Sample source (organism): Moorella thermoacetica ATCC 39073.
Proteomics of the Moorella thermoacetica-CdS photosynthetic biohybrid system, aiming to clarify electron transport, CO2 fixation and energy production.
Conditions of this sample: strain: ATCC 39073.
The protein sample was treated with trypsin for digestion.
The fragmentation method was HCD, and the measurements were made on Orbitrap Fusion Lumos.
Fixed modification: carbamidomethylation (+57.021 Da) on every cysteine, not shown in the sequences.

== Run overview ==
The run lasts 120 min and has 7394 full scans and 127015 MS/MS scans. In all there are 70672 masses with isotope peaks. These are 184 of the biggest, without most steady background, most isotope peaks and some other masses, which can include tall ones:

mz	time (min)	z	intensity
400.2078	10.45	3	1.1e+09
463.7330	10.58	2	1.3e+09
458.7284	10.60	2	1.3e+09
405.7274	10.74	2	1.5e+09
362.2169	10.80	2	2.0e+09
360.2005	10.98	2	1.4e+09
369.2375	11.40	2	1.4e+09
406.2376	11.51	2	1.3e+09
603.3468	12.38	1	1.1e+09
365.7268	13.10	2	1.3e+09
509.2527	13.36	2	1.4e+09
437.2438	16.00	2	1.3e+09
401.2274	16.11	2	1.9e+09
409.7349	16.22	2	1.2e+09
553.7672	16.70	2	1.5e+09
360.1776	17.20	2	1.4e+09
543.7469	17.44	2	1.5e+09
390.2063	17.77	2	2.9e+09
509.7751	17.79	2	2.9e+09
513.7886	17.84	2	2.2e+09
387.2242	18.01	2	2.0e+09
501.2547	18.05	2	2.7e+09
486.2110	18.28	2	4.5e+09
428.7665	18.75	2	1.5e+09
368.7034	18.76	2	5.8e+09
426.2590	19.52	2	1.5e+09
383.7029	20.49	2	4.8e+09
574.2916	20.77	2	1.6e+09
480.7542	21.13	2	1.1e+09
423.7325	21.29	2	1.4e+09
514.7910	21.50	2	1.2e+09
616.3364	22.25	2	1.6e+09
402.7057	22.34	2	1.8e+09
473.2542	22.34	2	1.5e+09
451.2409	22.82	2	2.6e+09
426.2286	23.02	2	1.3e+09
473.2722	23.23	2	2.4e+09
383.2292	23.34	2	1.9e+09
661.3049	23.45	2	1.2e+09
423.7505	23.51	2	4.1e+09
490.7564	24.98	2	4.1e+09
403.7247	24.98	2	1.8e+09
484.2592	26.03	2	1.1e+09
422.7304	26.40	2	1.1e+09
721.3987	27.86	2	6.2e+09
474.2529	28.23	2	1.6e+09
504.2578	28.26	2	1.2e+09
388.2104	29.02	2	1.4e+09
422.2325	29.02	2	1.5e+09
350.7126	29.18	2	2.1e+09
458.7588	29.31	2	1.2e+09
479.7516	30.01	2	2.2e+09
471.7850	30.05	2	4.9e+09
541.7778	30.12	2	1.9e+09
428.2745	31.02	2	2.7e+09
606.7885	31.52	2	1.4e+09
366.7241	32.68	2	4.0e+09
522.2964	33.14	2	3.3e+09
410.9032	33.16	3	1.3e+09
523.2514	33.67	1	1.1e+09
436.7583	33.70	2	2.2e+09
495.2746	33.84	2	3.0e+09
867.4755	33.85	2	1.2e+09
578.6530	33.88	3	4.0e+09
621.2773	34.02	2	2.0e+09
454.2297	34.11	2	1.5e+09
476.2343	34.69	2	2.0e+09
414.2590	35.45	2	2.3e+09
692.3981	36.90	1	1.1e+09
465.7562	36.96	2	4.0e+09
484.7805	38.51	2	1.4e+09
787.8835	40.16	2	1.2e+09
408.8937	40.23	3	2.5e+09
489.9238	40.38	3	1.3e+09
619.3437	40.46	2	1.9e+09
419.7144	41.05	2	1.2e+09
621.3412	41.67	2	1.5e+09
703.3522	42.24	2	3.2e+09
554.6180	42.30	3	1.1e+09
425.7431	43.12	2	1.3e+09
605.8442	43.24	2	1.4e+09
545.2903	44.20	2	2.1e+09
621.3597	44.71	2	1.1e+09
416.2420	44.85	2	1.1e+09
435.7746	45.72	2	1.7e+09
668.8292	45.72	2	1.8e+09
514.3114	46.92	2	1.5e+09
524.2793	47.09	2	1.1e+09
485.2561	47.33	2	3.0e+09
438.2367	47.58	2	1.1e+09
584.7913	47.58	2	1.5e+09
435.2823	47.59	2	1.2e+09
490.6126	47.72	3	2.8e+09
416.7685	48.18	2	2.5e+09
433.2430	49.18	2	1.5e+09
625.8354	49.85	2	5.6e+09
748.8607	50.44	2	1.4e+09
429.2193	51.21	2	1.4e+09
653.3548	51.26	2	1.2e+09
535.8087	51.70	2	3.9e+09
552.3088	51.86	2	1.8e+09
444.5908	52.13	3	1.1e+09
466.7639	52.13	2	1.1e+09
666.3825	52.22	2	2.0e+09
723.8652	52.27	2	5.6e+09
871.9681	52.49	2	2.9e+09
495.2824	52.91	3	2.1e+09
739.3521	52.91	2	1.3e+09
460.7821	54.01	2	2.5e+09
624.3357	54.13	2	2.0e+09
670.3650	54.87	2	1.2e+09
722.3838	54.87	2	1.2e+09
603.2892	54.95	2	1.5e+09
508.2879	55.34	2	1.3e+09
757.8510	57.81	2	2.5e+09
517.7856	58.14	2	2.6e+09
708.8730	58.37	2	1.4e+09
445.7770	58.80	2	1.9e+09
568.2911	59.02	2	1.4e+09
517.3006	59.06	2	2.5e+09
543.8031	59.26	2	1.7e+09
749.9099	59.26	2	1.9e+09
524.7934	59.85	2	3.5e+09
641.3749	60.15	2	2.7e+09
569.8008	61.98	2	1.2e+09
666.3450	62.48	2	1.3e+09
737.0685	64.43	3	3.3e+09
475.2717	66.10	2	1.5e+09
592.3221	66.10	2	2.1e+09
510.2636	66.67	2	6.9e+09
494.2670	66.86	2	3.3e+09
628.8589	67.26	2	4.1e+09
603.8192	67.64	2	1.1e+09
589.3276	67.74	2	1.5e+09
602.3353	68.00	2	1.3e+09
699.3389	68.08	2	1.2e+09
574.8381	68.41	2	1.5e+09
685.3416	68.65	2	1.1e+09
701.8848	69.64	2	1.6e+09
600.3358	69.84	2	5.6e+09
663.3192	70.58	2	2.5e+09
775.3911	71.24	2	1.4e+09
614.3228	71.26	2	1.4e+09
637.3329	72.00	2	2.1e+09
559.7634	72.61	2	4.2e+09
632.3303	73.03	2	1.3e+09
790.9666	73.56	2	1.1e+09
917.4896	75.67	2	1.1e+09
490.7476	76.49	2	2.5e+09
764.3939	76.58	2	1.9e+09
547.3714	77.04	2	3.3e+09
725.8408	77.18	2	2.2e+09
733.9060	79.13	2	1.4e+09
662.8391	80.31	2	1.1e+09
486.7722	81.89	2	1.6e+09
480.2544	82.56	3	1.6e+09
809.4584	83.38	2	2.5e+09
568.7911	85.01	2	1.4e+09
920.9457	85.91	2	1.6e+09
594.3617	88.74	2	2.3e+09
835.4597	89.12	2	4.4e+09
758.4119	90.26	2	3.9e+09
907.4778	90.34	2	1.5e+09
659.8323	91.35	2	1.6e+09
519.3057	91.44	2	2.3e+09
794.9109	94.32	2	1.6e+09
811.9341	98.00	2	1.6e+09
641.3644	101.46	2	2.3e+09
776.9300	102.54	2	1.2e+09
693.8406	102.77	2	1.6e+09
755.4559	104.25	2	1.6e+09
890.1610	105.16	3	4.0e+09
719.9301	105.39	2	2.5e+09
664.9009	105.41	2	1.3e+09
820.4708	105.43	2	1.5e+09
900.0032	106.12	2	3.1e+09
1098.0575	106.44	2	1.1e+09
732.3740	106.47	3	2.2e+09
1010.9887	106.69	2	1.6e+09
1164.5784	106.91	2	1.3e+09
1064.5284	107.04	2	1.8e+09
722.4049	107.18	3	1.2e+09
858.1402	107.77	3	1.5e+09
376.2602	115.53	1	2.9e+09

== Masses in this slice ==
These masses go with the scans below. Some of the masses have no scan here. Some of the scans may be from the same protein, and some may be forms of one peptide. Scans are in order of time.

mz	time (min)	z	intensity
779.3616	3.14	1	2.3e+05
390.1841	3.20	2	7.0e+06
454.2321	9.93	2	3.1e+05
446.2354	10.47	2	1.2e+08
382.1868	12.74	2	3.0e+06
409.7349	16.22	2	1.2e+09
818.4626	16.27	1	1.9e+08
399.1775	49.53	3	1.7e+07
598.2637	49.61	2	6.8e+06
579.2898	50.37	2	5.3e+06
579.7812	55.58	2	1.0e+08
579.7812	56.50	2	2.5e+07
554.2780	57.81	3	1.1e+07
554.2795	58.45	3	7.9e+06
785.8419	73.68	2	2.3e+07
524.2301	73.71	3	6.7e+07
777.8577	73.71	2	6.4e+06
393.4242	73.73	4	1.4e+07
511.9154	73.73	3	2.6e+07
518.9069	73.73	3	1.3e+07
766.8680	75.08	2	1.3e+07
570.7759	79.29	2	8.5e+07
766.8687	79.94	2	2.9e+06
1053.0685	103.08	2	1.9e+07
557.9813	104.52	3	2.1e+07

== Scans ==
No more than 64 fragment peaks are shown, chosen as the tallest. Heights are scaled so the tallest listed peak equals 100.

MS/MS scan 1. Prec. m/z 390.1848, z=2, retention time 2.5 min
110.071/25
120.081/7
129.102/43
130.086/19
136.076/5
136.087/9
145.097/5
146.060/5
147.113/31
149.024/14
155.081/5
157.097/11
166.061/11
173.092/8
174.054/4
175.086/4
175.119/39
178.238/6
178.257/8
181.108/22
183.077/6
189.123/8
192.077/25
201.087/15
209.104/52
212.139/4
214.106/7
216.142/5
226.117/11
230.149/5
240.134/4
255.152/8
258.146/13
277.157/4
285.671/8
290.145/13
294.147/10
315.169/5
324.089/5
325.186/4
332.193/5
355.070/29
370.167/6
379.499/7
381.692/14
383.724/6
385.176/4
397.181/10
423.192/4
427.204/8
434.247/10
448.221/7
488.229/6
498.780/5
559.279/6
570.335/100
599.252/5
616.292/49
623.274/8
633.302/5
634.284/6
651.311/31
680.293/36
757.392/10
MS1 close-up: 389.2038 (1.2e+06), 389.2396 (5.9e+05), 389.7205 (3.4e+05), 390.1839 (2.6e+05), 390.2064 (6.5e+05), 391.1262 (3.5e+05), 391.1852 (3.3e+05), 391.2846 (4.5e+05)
Assignment: VGAEEM(+15.99)K [0.99]
Source protein: Glutamate synthase (NADPH) GltB2 subunit (Moth_1179, Q2RJ96)
Matched peaks: a2 (129.102), y1-NH3 (130.086), y1 (147.113), b2 (157.097), y2-CH4SO (230.149), y2 (294.147), y3 (423.192), y6-CH4SO (616.292), y5 (623.274), y6 (680.293)

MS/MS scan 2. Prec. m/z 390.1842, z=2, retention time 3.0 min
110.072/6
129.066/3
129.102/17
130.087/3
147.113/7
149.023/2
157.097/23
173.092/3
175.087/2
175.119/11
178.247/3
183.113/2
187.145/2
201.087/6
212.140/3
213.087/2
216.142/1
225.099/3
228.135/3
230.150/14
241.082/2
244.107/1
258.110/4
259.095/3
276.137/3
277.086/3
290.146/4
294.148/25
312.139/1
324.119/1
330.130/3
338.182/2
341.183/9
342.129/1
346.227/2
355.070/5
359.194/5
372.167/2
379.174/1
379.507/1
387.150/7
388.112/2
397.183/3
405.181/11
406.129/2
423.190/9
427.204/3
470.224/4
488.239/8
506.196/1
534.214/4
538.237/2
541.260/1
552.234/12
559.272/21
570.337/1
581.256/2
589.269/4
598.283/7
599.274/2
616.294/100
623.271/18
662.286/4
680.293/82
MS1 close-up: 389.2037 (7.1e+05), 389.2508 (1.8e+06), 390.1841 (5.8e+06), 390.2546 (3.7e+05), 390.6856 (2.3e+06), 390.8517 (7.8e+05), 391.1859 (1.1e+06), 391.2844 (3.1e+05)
The same precursor as scan 1 and at about the same time. Shared peaks include scan 1's b2, y1, y2, y3, y5 and y6.
Assignment: VGAEEM(+15.99)K [0.99]
Source protein: Glutamate synthase (NADPH) GltB2 subunit (Moth_1179, Q2RJ96)
Matched peaks: GA internal (129.066), a2 (129.102), y1-NH3 (130.087), y1 (147.113), b2 (157.097), AE-CO internal (173.092), AE internal (201.087), b3 (228.135), y2-CH4SO (230.150), EE-H2O internal (241.082), GAE internal (258.110), EE internal (259.095), y2-H2O (276.137), EM(+15.99) internal (277.086), y2 (294.148), y5++ (312.139), AEE internal (330.130), y3-CH4SO (359.194), GAEE internal (387.150), y3-H2O (405.181), EEM(+15.99) internal (406.129), y3 (423.190), y4-CH4SO (488.239), y4 (552.234), y5-CH4SO (559.272), y6-CH4SO (616.294), y5 (623.271), y6-H2O (662.286), y6 (680.293)

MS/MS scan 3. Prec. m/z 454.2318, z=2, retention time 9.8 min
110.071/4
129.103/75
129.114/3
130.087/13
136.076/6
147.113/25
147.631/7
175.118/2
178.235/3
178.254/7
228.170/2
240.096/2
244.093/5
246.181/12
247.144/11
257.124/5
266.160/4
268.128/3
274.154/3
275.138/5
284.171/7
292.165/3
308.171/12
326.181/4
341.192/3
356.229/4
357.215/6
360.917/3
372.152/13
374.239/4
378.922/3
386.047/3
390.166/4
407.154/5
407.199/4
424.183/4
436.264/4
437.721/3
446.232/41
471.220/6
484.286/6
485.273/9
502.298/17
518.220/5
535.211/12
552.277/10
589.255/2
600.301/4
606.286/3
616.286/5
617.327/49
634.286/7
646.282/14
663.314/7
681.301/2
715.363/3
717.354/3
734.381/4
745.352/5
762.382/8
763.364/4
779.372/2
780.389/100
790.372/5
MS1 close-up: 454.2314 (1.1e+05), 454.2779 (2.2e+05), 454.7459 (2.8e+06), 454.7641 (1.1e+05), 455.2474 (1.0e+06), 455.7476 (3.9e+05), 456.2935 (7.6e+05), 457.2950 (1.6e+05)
Assignment: KVGAEEM(+15.99)K [0.90]
Source protein: Glutamate synthase (NADPH) GltB2 subunit (Moth_1179, Q2RJ96)
Matched peaks: y1-H2O (129.103), y1-NH3 (130.087), y1 (147.113), b2 (228.170), b4 (356.229), b5 (485.273), y4-NH3 (535.211), y7-CH4SO (715.363)
Probable co-eluting peptide: KYDQQVK (2+), giving y2 (246.181), b2 (292.165), y3 (374.239), y4 (502.298), y5 (617.327), b5 (663.314), b6 (762.382), y6 (780.389)

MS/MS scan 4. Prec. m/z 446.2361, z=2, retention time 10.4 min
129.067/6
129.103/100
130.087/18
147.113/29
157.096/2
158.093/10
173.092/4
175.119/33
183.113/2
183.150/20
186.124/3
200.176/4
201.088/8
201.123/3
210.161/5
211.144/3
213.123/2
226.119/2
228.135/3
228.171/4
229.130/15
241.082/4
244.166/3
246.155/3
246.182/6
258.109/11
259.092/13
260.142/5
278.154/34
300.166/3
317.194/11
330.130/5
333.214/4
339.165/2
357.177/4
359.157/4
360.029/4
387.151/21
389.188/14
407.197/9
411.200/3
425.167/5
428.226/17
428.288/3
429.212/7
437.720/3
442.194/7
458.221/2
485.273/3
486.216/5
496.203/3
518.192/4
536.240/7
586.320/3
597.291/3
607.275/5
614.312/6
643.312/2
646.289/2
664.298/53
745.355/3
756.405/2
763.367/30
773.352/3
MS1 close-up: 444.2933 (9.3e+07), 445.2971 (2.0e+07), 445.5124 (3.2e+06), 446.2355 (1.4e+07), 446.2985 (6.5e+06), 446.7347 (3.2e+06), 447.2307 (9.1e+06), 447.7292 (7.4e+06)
Against scan 3, this peptide measures about 15.99 Da lighter. The peaks in common include that scan's b2, b5 and y1.
Assignment: KVGAEEMK [0.99]
Source protein: Glutamate synthase (NADPH) GltB2 subunit (Moth_1179, Q2RJ96)
Matched peaks: y1-H2O (129.103), y1-NH3 (130.087), y1 (147.113), a2 (200.176), b2-H2O (210.161), b2-NH3 (211.144), VGA internal (228.135), b2 (228.171), GAE internal (258.109), y2-H2O (260.142), y2 (278.154), AEE internal (330.130), VGAE internal (357.177), GAEE internal (387.151), y3-H2O (389.188), y3 (407.197), prec-NH3++ (437.720), b5 (485.273), y4 (536.240), a6 (586.320), b6-NH3 (597.291), y5 (607.275), b6 (614.312), y6-H2O (646.289), y6 (664.298), b7 (745.355), y7 (763.367)

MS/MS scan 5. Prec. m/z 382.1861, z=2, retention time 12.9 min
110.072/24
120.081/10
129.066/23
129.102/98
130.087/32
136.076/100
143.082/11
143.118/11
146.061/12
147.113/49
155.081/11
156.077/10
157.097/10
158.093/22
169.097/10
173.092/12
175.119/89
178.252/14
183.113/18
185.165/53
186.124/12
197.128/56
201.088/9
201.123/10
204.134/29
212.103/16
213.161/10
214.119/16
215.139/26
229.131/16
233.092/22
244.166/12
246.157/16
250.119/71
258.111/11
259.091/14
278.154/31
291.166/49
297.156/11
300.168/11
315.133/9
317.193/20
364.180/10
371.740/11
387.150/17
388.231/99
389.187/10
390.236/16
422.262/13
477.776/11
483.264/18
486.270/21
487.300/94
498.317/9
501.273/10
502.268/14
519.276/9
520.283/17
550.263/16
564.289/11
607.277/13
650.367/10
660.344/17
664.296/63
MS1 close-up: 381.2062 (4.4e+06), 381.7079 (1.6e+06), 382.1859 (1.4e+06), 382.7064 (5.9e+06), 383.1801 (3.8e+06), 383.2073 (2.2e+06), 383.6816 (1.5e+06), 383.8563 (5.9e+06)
Against scan 2, this peptide measures about 16.00 Da lighter. Shared peaks include scan 2's b2 and y1. Moved by the same mass: that scan's y2 to 278.154, y5 to 607.277, y6 to 664.296.
Assignment: VGAEEMK [0.98]
Source protein: Glutamate synthase (NADPH) GltB2 subunit (Moth_1179, Q2RJ96)
Matched peaks: a2 (129.102), y1-NH3 (130.087), y1 (147.113), b2 (157.097), y2 (278.154), y3-H2O (389.187), y5 (607.277), y6 (664.296)
Probable co-eluting peptide: NYVAAAR (2+), giving y1 (175.119), y2 (246.157), y3 (317.193), y4 (388.231), y5 (487.300), y6 (650.367)

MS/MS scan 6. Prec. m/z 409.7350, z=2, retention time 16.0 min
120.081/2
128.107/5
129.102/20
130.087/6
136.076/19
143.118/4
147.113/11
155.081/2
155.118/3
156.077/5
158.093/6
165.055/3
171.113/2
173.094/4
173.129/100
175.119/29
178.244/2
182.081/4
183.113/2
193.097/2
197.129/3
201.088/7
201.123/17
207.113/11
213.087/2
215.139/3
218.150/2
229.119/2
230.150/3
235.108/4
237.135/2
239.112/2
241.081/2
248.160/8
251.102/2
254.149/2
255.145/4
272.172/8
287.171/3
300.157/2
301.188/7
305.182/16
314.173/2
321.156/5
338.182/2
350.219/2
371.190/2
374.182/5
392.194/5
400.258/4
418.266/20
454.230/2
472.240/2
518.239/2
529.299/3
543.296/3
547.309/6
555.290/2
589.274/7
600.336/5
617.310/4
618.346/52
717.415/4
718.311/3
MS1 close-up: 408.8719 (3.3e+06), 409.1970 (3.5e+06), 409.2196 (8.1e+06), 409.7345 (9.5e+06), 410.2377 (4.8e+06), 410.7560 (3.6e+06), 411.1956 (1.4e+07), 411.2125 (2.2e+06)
Assignment: TVAELGTK [0.99]
Source protein: Glutamate synthase (NADPH) GltB2 subunit (Moth_1179, Q2RJ96)
Matched peaks: y1-H2O (129.102), y1-NH3 (130.087), VA-CO internal (143.118), y1 (147.113), VA internal (171.113), AE-CO internal (173.094), a2 (173.129), b2-H2O (183.113), AE internal (201.088), b2 (201.123), y2-H2O (230.150), y2 (248.160), b3-H2O (254.149), y3-H2O (287.171), VAE internal (300.157), y3 (305.182), AEL internal (314.173), AELG internal (371.190), y4-H2O (400.258), y4 (418.266), y5-H2O (529.299), y5 (547.309), y6-H2O (600.336), y6 (618.346), y7 (717.415)

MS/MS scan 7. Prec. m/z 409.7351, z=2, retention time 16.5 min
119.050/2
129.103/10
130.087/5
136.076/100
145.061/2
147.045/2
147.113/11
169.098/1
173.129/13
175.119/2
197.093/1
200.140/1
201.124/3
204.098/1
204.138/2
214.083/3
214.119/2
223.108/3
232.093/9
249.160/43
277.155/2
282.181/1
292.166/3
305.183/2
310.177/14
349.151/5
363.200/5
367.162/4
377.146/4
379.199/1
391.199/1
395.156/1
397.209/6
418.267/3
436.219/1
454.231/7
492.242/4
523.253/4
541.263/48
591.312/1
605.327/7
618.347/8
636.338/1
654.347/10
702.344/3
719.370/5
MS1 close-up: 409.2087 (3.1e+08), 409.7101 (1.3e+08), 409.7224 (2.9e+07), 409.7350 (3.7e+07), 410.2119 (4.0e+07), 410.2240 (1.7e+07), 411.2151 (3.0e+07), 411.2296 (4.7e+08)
Same precursor as scan 6 and at about the same time. The peaks in common include scan 6's b2, y1, y3, y4 and y6.
Assignment: TVAELGTK [0.90]
Source protein: Glutamate synthase (NADPH) GltB2 subunit (Moth_1179, Q2RJ96)
Matched peaks: y1-H2O (129.103), y1-NH3 (130.087), y1 (147.113), a2 (173.129), b2 (201.124), y3 (305.183), y4 (418.267), y6 (618.347), b7-H2O (654.347)

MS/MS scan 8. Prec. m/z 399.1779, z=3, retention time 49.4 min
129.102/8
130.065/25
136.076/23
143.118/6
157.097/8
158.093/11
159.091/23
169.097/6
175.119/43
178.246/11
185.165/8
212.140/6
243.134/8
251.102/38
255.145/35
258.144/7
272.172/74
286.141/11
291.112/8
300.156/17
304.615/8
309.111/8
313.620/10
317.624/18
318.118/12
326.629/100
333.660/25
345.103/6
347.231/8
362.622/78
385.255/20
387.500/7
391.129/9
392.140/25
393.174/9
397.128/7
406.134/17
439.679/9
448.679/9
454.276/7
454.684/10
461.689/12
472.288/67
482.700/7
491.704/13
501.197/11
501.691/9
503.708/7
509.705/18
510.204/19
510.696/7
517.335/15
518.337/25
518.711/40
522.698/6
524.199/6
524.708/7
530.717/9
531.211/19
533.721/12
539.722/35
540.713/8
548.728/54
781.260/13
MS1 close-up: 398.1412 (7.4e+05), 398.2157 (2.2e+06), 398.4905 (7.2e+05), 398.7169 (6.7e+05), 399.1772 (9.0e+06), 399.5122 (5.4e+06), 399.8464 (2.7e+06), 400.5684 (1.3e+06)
Assignment: VNGNWDSLPR with a calcium ion in place of two protons (+37.947 Da); the site is not settled [0.90]
Source protein: Glutamate synthase (NADPH) GltB2 subunit (Moth_1179, Q2RJ96)
Matched peaks: y1-NH3 (158.093), imm. W (159.091), y1 (175.119), y2-NH3 (255.145), y2 (272.172), y3 (385.255), prec-H2O+++ (393.174), y4-H2O (454.276), y7-NH3++ (454.684), y4 (472.288), y8-H2O++ (482.700), y8++ (491.704), y9-H2O++ (539.722), y9++ (548.728)

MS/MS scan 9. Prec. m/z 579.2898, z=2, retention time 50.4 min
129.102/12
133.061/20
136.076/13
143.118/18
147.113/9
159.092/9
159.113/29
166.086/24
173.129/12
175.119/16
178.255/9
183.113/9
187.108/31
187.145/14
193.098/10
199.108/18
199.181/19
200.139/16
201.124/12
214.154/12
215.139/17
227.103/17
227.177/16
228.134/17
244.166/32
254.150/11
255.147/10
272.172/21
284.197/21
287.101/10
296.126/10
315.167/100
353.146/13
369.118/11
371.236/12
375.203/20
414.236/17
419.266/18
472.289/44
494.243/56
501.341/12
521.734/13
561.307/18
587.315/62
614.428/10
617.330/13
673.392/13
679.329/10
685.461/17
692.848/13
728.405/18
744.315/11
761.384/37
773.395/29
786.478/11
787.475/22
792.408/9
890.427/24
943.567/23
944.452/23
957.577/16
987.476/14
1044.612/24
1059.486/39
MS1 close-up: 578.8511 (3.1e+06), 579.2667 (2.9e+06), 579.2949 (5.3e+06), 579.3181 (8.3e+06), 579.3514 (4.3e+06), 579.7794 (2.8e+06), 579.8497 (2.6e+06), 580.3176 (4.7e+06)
Against scan 8, this peptide measures about 37.95 Da lighter. Shared peaks include that scan's y1, y2 and y4.
Assignment: VNGNWDSLPR [0.99]
Source protein: Glutamate synthase (NADPH) GltB2 subunit (Moth_1179, Q2RJ96)
Matched peaks: imm. W (159.092), y1 (175.119), y2-NH3 (255.147), y2 (272.172), y4 (472.289), y5 (587.315), y6 (773.395), y8 (944.452)
Probable co-eluting peptide: LSGSQAIAIVAK (2+), giving y1 (147.113), b2 (201.124), y5 (501.341), y6 (614.428), y7 (685.461), y10 (957.577), y11 (1044.612)

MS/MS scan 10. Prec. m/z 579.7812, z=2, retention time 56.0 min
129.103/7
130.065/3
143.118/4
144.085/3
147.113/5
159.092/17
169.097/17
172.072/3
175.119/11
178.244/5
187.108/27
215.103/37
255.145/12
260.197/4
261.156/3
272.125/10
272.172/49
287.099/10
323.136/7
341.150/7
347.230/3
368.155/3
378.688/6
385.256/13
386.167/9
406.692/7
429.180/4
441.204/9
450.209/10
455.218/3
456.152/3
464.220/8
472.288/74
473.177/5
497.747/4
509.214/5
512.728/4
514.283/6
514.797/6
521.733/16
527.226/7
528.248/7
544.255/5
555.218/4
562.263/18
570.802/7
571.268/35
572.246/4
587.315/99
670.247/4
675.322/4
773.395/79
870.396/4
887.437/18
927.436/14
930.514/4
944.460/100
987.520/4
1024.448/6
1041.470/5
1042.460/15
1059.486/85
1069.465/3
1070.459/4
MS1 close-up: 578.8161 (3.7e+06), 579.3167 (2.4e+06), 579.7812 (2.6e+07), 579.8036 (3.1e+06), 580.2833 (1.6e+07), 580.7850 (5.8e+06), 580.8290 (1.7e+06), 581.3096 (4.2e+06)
Compared with scan 9, this peptide measures about 0.98 Da heavier. Recurring here: that scan's y1, y2, y4, y5, y6 and y8.
Assignment: VN(+0.98)GNWDSLPR [0.99]
Source protein: Glutamate synthase (NADPH) GltB2 subunit (Moth_1179, Q2RJ96)
Matched peaks: imm. W (159.092), GN internal (172.072), y1 (175.119), a2 (187.108), b2 (215.103), y2-NH3 (255.145), b3 (272.125), y2 (272.172), N(+0.98)GN internal (287.099), b4-H2O (368.155), y6-NH3++ (378.688), y3 (385.256), b4 (386.167), y8-NH3++ (464.220), y4 (472.288), N(+0.98)GNW internal (473.177), y9-NH3++ (521.733), a5 (544.255), b5-NH3 (555.218), prec-NH3++ (571.268), b5 (572.246), y5 (587.315), b6-NH3 (670.247), y6 (773.395), y7 (887.437), y8-NH3 (927.436), y8 (944.460), y9-H2O (1041.470), y9-NH3 (1042.460), y9 (1059.486)

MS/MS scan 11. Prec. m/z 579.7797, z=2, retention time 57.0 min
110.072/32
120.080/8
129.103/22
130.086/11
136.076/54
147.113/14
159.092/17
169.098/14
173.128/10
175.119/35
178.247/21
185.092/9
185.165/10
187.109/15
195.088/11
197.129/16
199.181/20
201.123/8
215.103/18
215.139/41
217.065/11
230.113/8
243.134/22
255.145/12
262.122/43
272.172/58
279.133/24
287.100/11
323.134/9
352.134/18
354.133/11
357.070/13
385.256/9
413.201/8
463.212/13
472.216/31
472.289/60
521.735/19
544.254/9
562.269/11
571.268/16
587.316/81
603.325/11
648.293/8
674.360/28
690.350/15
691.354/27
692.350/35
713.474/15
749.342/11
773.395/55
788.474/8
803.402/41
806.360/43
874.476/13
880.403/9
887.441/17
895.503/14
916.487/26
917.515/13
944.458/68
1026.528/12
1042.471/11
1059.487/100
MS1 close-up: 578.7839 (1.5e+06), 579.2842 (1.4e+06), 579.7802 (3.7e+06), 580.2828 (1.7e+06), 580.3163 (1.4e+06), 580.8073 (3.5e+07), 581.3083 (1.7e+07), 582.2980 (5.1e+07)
Same precursor as scan 10. Recurring here: scan 10's y2, y3, y4, y5, y6, y7, y8 and y9.
Assignment: VN(+0.98)GNWDSLPR [0.99]
Source protein: Glutamate synthase (NADPH) GltB2 subunit (Moth_1179, Q2RJ96)
Matched peaks: imm. W (159.092), SL-CO internal (173.128), y1 (175.119), a2 (187.109), SL internal (201.123), b2 (215.103), y2-NH3 (255.145), y2 (272.172), N(+0.98)GN internal (287.100), y3 (385.256), DSLP internal (413.201), y4 (472.289), y9-NH3++ (521.735), prec-NH3++ (571.268), y5 (587.316), y6 (773.395), y7 (887.441), y8 (944.458), y9 (1059.487)

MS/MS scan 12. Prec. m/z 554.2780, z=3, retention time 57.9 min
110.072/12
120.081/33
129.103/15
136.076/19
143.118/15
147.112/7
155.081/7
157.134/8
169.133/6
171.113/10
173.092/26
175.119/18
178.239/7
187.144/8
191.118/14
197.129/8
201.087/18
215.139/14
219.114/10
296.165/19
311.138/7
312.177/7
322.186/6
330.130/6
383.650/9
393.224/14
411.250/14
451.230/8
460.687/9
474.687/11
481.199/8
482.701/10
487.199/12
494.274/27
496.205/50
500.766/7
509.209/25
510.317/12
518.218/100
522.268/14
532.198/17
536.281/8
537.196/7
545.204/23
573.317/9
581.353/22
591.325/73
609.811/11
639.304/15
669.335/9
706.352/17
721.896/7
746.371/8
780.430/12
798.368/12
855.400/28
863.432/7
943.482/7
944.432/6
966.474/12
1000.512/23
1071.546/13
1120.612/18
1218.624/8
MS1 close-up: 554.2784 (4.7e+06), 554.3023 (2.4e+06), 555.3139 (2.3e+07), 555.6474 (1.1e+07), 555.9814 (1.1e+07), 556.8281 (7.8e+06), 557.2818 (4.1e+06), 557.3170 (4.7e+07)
Assignment: AEEIFAGYYDVQKK [0.99]
Source protein: Glutamate synthase (NADPH) GltB2 subunit (Moth_1179, Q2RJ96)
Matched peaks: imm. F (120.081), y1-H2O (129.103), imm. Y (136.076), y1 (147.112), a2 (173.092), b2 (201.087), b3 (330.130), y8++ (500.766), y9++ (536.281), y10++ (609.811), y6 (780.430), y7 (943.482), y8 (1000.512), y9 (1071.546), y10 (1218.624)
Probable co-eluting peptide: FALAHPEEALAVVHR (3+), giving y1 (175.119), b2 (219.114), y2 (312.177), y3 (411.250), y4 (510.317), y5 (581.353), b9 (966.474), y10 (1120.612)

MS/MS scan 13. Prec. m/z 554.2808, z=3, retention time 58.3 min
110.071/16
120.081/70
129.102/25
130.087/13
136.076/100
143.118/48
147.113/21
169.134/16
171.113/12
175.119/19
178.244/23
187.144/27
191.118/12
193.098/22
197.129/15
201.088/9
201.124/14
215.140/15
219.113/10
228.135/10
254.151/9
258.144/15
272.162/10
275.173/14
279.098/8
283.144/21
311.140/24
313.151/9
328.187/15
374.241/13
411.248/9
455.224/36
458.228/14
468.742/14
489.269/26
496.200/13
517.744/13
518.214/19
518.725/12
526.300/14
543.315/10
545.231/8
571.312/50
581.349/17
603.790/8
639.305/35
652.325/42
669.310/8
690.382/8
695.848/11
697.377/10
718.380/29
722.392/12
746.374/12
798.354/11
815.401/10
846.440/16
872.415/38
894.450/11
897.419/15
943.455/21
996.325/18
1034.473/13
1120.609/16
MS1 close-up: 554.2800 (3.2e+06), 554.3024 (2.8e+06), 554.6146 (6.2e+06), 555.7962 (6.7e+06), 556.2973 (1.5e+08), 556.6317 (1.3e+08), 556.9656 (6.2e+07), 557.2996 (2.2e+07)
Assignment: KAEEIFAGYYDVQK [0.99]
Source protein: Glutamate synthase (NADPH) GltB2 subunit (Moth_1179, Q2RJ96)
Matched peaks: imm. F (120.081), y1-H2O (129.102), y1-NH3 (130.087), imm. Y (136.076), y1 (147.113), FA-CO internal (191.118), AE internal (201.088), FA internal (219.113), VQ internal (228.135), y2-NH3 (258.144), y2 (275.173), YD internal (279.098), y3 (374.241), b4 (458.228), y4 (489.269), a5 (543.315), b5 (571.312), a6 (690.382), b6 (718.380), y6 (815.401), b8 (846.440), y7 (872.415), y8 (943.455)

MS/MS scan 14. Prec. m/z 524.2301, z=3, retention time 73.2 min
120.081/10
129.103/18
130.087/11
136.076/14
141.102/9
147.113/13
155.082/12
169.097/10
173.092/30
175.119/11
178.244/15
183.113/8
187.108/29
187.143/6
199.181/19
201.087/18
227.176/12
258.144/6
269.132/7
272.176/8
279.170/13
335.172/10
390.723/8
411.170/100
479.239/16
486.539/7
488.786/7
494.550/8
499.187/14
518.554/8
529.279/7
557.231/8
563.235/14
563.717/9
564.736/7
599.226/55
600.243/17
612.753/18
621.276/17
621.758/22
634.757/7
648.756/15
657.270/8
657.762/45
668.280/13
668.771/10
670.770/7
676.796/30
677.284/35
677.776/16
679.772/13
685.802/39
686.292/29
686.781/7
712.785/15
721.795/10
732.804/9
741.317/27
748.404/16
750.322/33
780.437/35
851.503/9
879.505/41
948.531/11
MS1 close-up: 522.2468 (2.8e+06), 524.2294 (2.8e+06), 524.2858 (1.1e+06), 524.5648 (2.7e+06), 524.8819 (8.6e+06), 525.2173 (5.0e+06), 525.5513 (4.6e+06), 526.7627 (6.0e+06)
Assignment: AEEIFAGYYDVQK, carrying a calcium ion in place of two protons (+37.947 Da) at an undetermined site [0.40]
Source protein: Glutamate synthase (NADPH) GltB2 subunit (Moth_1179, Q2RJ96), if the peptide is right
Matched peaks: imm. F (120.081), y1-H2O (129.103), y1-NH3 (130.087), imm. Y (136.076), y1 (147.113), a2 (173.092), b2 (201.087), y2-NH3 (258.144), prec-NH3+++ (518.554), y9++ (564.736), y10++ (621.276), y11-H2O++ (676.796), y11-NH3++ (677.284), y11++ (685.802), y12-H2O++ (741.317), y12++ (750.322)

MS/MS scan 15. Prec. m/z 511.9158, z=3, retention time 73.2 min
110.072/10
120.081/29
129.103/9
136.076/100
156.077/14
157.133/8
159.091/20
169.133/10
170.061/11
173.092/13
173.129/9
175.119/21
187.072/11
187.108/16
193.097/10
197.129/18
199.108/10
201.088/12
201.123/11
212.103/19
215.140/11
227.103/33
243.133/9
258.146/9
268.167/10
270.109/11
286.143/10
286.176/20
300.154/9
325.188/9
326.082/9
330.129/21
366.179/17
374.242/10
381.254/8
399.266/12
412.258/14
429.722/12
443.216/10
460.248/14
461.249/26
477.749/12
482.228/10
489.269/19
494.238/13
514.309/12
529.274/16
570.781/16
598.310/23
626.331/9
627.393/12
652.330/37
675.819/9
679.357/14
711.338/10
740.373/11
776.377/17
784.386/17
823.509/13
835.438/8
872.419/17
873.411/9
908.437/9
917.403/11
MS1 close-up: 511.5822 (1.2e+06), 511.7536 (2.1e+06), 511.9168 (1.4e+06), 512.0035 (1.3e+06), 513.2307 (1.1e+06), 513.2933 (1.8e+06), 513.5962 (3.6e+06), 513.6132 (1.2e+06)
Assignment: AEEIFAGYYDVQK at M+1 [0.99]
Source protein: Glutamate synthase (NADPH) GltB2 subunit (Moth_1179, Q2RJ96)
Matched peaks: imm. F (120.081), y1-H2O (129.103), imm. Y (136.076), a2 (173.092), b2 (201.088), y2-NH3 (258.146), b3 (330.129), y3 (374.242), b4 (443.216), y4 (489.269), y5 (652.330), y7 (872.419)

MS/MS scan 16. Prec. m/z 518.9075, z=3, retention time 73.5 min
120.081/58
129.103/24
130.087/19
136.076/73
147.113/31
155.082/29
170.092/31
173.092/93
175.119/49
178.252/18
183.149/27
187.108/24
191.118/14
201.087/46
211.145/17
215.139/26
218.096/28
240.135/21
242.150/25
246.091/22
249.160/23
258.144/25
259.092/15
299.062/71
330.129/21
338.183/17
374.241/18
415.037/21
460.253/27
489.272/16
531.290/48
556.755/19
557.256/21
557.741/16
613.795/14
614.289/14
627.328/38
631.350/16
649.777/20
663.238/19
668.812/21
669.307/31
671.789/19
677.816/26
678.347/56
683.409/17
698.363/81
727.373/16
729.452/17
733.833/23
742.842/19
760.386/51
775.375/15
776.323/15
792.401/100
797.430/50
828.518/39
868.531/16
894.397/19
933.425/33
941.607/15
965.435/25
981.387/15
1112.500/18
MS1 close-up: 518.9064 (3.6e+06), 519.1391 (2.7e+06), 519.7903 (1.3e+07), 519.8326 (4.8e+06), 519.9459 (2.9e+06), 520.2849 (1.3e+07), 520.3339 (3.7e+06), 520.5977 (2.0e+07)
Against scan 12, this peptide measures about 106.11 Da lighter. Shared peaks include that scan's b2, b3 and y1. Moved by the same mass, divided by the ion's charge: that scan's y8 to 894.397 (y7 here), y9 to 965.435 (y8 here), y10 to 1112.500 (y9 here), y10++ to 556.755 (y9++ here).
Assignment: AEEIFAGYYDVQK with a sodium ion in place of a proton (+21.982 Da) (unlocalised) [0.90]
Source protein: Glutamate synthase (NADPH) GltB2 subunit (Moth_1179, Q2RJ96)
Matched peaks: imm. F (120.081), y1-H2O (129.103), y1-NH3 (130.087), imm. Y (136.076), y1 (147.113), a2 (173.092), b2 (201.087), y2-NH3 (258.144), b3 (330.129), y3 (374.241), y9++ (556.755), y9++ iso1 (557.256), y11-H2O++ (668.812), y11-NH3++ (669.307), y11++ (677.816), y12-NH3++ (733.833), y7 (894.397), y8 (965.435), y9 (1112.500)

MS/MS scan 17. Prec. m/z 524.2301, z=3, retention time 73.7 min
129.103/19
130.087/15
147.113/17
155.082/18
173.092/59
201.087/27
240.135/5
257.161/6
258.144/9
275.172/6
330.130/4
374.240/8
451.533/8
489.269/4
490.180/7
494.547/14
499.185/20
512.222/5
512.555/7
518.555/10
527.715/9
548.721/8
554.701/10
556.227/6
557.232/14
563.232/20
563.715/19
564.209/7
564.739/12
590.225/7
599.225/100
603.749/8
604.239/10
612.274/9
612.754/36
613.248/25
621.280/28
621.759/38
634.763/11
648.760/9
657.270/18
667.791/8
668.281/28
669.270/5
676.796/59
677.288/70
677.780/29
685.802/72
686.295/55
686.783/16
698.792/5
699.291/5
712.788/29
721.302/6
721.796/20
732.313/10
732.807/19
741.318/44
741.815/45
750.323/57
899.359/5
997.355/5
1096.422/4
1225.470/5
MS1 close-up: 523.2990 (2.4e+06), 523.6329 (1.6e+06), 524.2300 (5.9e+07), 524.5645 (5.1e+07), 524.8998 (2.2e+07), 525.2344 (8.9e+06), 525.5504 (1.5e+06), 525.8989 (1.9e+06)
Against scan 16, the neutral mass is about 15.97 Da heavier. Recurring here: scan 16's b2, b3, y1 and y3. Shifted by that mass, divided by the ion's charge: that scan's y9++ to 564.739, y11++ to 685.802.
Assignment: AEEIFAGYYDVQK, carrying a calcium ion in place of two protons (+37.947 Da) at an undetermined site [0.90]
Source protein: Glutamate synthase (NADPH) GltB2 subunit (Moth_1179, Q2RJ96)
Matched peaks: y1-H2O (129.103), y1-NH3 (130.087), y1 (147.113), a2 (173.092), b2 (201.087), y2-H2O (257.161), y2-NH3 (258.144), y2 (275.172), b3 (330.130), y3 (374.240), prec-NH3+++ (518.555), y9-NH3++ (556.227), y9++ (564.739), y10-H2O++ (612.274), y10++ (621.280), y11-H2O++ (676.796), y11-NH3++ (677.288), y11++ (685.802), y12-H2O++ (741.318), y12-NH3++ (741.815), y12++ (750.323)

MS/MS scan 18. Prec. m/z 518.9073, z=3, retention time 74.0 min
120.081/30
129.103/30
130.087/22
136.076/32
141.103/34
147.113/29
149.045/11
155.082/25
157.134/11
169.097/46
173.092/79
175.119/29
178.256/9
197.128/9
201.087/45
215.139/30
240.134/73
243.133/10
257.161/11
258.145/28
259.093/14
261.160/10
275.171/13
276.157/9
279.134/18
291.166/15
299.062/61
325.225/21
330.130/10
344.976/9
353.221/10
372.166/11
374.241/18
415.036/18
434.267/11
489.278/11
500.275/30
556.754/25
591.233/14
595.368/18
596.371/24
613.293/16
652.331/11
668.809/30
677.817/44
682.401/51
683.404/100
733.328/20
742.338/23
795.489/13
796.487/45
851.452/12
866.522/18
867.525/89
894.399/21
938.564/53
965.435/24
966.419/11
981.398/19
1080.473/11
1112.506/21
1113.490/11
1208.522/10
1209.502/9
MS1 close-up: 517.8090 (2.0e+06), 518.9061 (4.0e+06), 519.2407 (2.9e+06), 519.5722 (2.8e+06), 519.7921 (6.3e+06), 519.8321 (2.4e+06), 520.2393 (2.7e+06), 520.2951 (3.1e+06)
The same precursor as scan 16 and at about the same time. Shared peaks include that scan's b3, y1, y3, y7, y8, y9, y9++ and y11++.
Assignment: AEEIFAGYYDVQK with a sodium ion in place of a proton (+21.982 Da); the site is not settled [0.90]
Source protein: Glutamate synthase (NADPH) GltB2 subunit (Moth_1179, Q2RJ96)
Matched peaks: imm. F (120.081), y1-H2O (129.103), y1-NH3 (130.087), imm. Y (136.076), y1 (147.113), a2 (173.092), b2 (201.087), y2-H2O (257.161), y2-NH3 (258.145), y2 (275.171), b3 (330.130), y3 (374.241), y9++ (556.754), y10++ (613.293), y11-H2O++ (668.809), y11++ (677.817), y12-H2O++ (733.328), y12++ (742.338), y7 (894.399), y8 (965.435), y9 (1112.506)

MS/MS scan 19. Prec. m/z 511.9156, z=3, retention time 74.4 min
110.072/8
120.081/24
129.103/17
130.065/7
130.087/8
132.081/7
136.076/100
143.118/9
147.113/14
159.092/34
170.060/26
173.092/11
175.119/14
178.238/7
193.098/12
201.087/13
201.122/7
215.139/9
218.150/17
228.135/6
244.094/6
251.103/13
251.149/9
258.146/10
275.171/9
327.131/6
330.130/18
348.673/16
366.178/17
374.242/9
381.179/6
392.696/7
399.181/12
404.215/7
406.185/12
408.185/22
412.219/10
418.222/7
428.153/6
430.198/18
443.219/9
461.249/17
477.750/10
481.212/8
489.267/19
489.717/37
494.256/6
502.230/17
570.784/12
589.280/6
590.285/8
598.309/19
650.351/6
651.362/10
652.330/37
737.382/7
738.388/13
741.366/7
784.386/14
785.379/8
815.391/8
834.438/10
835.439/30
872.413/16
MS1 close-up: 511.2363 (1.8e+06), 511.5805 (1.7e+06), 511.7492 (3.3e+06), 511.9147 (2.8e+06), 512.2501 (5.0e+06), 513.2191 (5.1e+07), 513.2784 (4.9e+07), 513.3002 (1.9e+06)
Assignment: AEEIFAGYYDVQK at M+1 [0.99]
Source protein: Glutamate synthase (NADPH) GltB2 subunit (Moth_1179, Q2RJ96)
Matched peaks: imm. F (120.081), y1-H2O (129.103), y1-NH3 (130.087), imm. Y (136.076), y1 (147.113), a2 (173.092), b2 (201.087), y2-NH3 (258.146), y2 (275.171), b3 (330.130), y3 (374.242), b4 (443.219), y4 (489.267), b5 (590.285), y5 (652.330), y6 (815.391), y7 (872.413)

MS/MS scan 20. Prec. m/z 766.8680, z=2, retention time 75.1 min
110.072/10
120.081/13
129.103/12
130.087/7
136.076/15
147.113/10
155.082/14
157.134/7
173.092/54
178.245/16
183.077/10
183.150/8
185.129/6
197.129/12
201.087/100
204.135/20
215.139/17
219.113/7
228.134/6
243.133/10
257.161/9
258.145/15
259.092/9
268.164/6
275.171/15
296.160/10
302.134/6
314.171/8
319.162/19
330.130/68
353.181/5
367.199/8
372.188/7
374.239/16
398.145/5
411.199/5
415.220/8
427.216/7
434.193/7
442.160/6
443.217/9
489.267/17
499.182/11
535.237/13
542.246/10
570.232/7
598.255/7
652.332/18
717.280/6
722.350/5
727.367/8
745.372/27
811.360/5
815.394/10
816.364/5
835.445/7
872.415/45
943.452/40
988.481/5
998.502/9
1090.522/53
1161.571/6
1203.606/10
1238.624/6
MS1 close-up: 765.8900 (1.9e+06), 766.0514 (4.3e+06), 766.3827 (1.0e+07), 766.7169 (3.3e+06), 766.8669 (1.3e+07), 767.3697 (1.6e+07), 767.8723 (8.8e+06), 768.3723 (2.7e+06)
Compared with scan 18, this peptide measures about 21.98 Da lighter. Shared peaks include that scan's b2, b3, y1, y2 and y3. Shifted by that mass: scan 18's y7 to 872.415, y8 to 943.452, y9 to 1090.522.
Assignment: AEEIFAGYYDVQK [0.99]
Source protein: Glutamate synthase (NADPH) GltB2 subunit (Moth_1179, Q2RJ96)
Matched peaks: imm. F (120.081), y1-H2O (129.103), y1-NH3 (130.087), imm. Y (136.076), y1 (147.113), a2 (173.092), b2-H2O (183.077), b2 (201.087), EI-CO internal (215.139), FA internal (219.113), VQ internal (228.134), EI internal (243.133), y2-H2O (257.161), y2-NH3 (258.145), EE internal (259.092), y2 (275.171), a3 (302.134), b3 (330.130), y3 (374.239), a4 (415.220), YYD internal (442.160), b4 (443.217), y4 (489.267), GYYD internal (499.182), y5 (652.332), y12-H2O++ (722.350), y6 (815.394), y7 (872.415), y8 (943.452), y9 (1090.522), y10 (1203.606)

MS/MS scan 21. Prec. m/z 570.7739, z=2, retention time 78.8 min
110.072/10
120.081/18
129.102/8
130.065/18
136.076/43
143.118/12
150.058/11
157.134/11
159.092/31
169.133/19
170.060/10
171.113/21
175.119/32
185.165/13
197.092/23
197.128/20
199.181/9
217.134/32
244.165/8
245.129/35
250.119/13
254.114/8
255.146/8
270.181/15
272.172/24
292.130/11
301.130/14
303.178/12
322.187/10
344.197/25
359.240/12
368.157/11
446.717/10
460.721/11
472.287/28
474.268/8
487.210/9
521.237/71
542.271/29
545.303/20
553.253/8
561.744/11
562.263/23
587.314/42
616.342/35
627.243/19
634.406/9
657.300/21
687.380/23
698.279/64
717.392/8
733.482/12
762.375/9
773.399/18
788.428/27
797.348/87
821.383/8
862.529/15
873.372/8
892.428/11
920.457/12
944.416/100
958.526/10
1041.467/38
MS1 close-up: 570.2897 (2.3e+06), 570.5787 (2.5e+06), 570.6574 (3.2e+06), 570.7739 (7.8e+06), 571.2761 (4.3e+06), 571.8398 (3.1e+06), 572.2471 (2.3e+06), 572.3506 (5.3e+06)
Against scan 9, the neutral mass is about 17.03 Da lighter. Shared peaks include that scan's y1, y2, y4, y5 and y6.
Assignment: VN(-17.03)GNWDSLPR [0.70]; VNGN(-17.03)WDSLPR [0.05]
Too few site-determining ions to place the modification firmly.
Source protein: Glutamate synthase (NADPH) GltB2 subunit (Moth_1179, Q2RJ96), if the peptide is right
Matched peaks under the best match: imm. W (159.092), y1 (175.119), b2 (197.092), b3 (254.114), y2-NH3 (255.146), y2 (272.172), b4 (368.157), y4 (472.287), y9++ (521.237), prec-NH3++ (562.263), y5 (587.314), y6 (773.399), y9 (1041.467)

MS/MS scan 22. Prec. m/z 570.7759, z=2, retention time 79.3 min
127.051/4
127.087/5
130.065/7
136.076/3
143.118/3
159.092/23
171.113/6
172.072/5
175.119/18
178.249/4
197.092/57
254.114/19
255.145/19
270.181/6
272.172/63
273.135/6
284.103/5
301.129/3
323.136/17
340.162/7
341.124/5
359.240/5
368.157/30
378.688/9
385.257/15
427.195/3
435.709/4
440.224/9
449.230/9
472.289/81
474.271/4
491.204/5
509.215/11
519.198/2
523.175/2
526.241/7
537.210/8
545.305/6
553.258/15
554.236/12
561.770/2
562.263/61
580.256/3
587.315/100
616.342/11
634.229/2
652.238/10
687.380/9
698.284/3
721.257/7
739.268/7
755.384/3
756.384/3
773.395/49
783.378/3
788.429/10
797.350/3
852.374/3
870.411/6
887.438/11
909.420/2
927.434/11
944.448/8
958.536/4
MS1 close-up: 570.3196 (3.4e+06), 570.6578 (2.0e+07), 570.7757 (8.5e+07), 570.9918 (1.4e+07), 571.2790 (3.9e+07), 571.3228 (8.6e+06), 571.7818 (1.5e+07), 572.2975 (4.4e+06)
Compared with scan 9, this peptide measures about 17.03 Da lighter. Shared peaks include that scan's y1, y2, y4, y5 and y6.
Assignment: VN(-17.03)GNWDSLPR [0.70]
Source protein: Glutamate synthase (NADPH) GltB2 subunit (Moth_1179, Q2RJ96), if the peptide is right
Matched peaks: imm. W (159.092), GN internal (172.072), y1 (175.119), b2 (197.092), b3 (254.114), y2-NH3 (255.145), y2 (272.172), NW-CO internal (273.135), NW internal (301.129), a4 (340.162), b4 (368.157), y6-NH3++ (378.688), y3 (385.257), y7-NH3++ (435.709), y4 (472.289), a5 (526.241), b5-NH3 (537.210), b5 (554.236), prec-H2O++ (561.770), prec-NH3++ (562.263), y5 (587.315), b6-NH3 (652.238), b7-NH3 (739.268), y6-H2O (755.384), y6 (773.395), y7-NH3 (870.411), y7 (887.438), y8-NH3 (927.434)

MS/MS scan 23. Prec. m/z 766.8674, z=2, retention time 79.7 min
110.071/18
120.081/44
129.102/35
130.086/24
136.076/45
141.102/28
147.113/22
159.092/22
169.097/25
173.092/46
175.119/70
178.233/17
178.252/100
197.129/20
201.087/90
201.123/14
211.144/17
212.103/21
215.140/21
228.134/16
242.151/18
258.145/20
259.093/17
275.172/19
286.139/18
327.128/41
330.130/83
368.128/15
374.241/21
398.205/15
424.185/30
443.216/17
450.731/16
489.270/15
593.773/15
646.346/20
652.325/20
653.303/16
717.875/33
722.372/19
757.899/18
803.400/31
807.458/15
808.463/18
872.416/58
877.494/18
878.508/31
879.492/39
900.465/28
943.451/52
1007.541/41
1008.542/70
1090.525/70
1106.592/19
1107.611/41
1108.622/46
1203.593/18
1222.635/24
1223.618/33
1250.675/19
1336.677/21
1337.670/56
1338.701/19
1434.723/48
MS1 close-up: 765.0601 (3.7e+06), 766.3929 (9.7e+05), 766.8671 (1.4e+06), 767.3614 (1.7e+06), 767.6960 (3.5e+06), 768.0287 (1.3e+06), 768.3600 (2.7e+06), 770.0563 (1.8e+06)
The same precursor as scan 20, but 5 min later. The peaks in common include that scan's y2, y3, y4, y5, y7, y8, y9 and y10.
Assignment: AEEIFAGYYDVQK [0.99]
Source protein: Glutamate synthase (NADPH) GltB2 subunit (Moth_1179, Q2RJ96)
Matched peaks: imm. F (120.081), y1-H2O (129.102), y1-NH3 (130.086), imm. Y (136.076), y1 (147.113), a2 (173.092), b2 (201.087), y2-NH3 (258.145), y2 (275.172), b3 (330.130), y3 (374.241), b4 (443.216), y4 (489.270), y5 (652.325), y7 (872.416), y8 (943.451), y9 (1090.525), y10 (1203.593)

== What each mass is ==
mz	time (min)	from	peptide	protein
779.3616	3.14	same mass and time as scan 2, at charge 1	VGAEEM(+15.99)K	Glutamate synthase (NADPH) GltB2 subunit (Q2RJ96)
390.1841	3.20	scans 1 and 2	VGAEEM(+15.99)K	Glutamate synthase (NADPH) GltB2 subunit (Q2RJ96)
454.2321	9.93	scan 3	KVGAEEM(+15.99)K	Glutamate synthase (NADPH) GltB2 subunit (Q2RJ96)
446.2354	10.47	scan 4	KVGAEEMK	Glutamate synthase (NADPH) GltB2 subunit (Q2RJ96)
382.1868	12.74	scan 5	VGAEEMK	Glutamate synthase (NADPH) GltB2 subunit (Q2RJ96)
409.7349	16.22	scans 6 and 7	TVAELGTK	Glutamate synthase (NADPH) GltB2 subunit (Q2RJ96)
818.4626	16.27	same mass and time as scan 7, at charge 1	TVAELGTK	Glutamate synthase (NADPH) GltB2 subunit (Q2RJ96)
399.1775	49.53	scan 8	VNGNWDSLPR + a calcium ion in place of two protons (+37.947 Da) (site open)	Glutamate synthase (NADPH) GltB2 subunit (Q2RJ96)
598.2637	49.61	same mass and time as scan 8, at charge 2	VNGNWDSLPR plus a calcium ion in place of two protons (+37.947 Da), site not determined	Glutamate synthase (NADPH) GltB2 subunit (Q2RJ96)
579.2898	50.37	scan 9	VNGNWDSLPR	Glutamate synthase (NADPH) GltB2 subunit (Q2RJ96)
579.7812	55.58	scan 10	VN(+0.98)GNWDSLPR	Glutamate synthase (NADPH) GltB2 subunit (Q2RJ96)
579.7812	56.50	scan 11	VN(+0.98)GNWDSLPR	Glutamate synthase (NADPH) GltB2 subunit (Q2RJ96)
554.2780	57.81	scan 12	AEEIFAGYYDVQKK	Glutamate synthase (NADPH) GltB2 subunit (Q2RJ96)
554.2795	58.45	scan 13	KAEEIFAGYYDVQK	Glutamate synthase (NADPH) GltB2 subunit (Q2RJ96)
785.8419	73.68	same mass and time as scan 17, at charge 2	AEEIFAGYYDVQK + a calcium ion in place of two protons (+37.947 Da) (site open)	Glutamate synthase (NADPH) GltB2 subunit (Q2RJ96)
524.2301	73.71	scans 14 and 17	AEEIFAGYYDVQK and a calcium ion in place of two protons (+37.947 Da), position not fixed by the fragments	Glutamate synthase (NADPH) GltB2 subunit (Q2RJ96)
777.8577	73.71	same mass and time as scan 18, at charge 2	AEEIFAGYYDVQK with a sodium ion in place of a proton (+21.982 Da); the site is not settled	Glutamate synthase (NADPH) GltB2 subunit (Q2RJ96)
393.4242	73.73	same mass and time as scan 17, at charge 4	AEEIFAGYYDVQK and a calcium ion in place of two protons (+37.947 Da), position not fixed by the fragments	Glutamate synthase (NADPH) GltB2 subunit (Q2RJ96)
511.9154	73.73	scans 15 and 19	AEEIFAGYYDVQK at M+1	Glutamate synthase (NADPH) GltB2 subunit (Q2RJ96)
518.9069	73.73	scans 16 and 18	AEEIFAGYYDVQK with a sodium ion in place of a proton (+21.982 Da) (unlocalised)	Glutamate synthase (NADPH) GltB2 subunit (Q2RJ96)
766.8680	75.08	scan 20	AEEIFAGYYDVQK	Glutamate synthase (NADPH) GltB2 subunit (Q2RJ96)
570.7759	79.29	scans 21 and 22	VN(-17.03)GNWDSLPR (uncertain)	Glutamate synthase (NADPH) GltB2 subunit (Q2RJ96), if the peptide is right
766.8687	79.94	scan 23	AEEIFAGYYDVQK	Glutamate synthase (NADPH) GltB2 subunit (Q2RJ96)
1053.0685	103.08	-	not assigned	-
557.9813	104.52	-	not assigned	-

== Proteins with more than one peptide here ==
- Scans 1, 2, 3, 4, 5, 6, 7, 8, 9, 10, 11, 12, 13, 15, 16, 17, 18, 19, 20 and 23: 7 peptides of Glutamate synthase (NADPH) GltB2 subunit (Moth_1179, Q2RJ96). These scans cover residues 438-476 of its 546 residues. Scans 14, 21 and 22 may belong here too.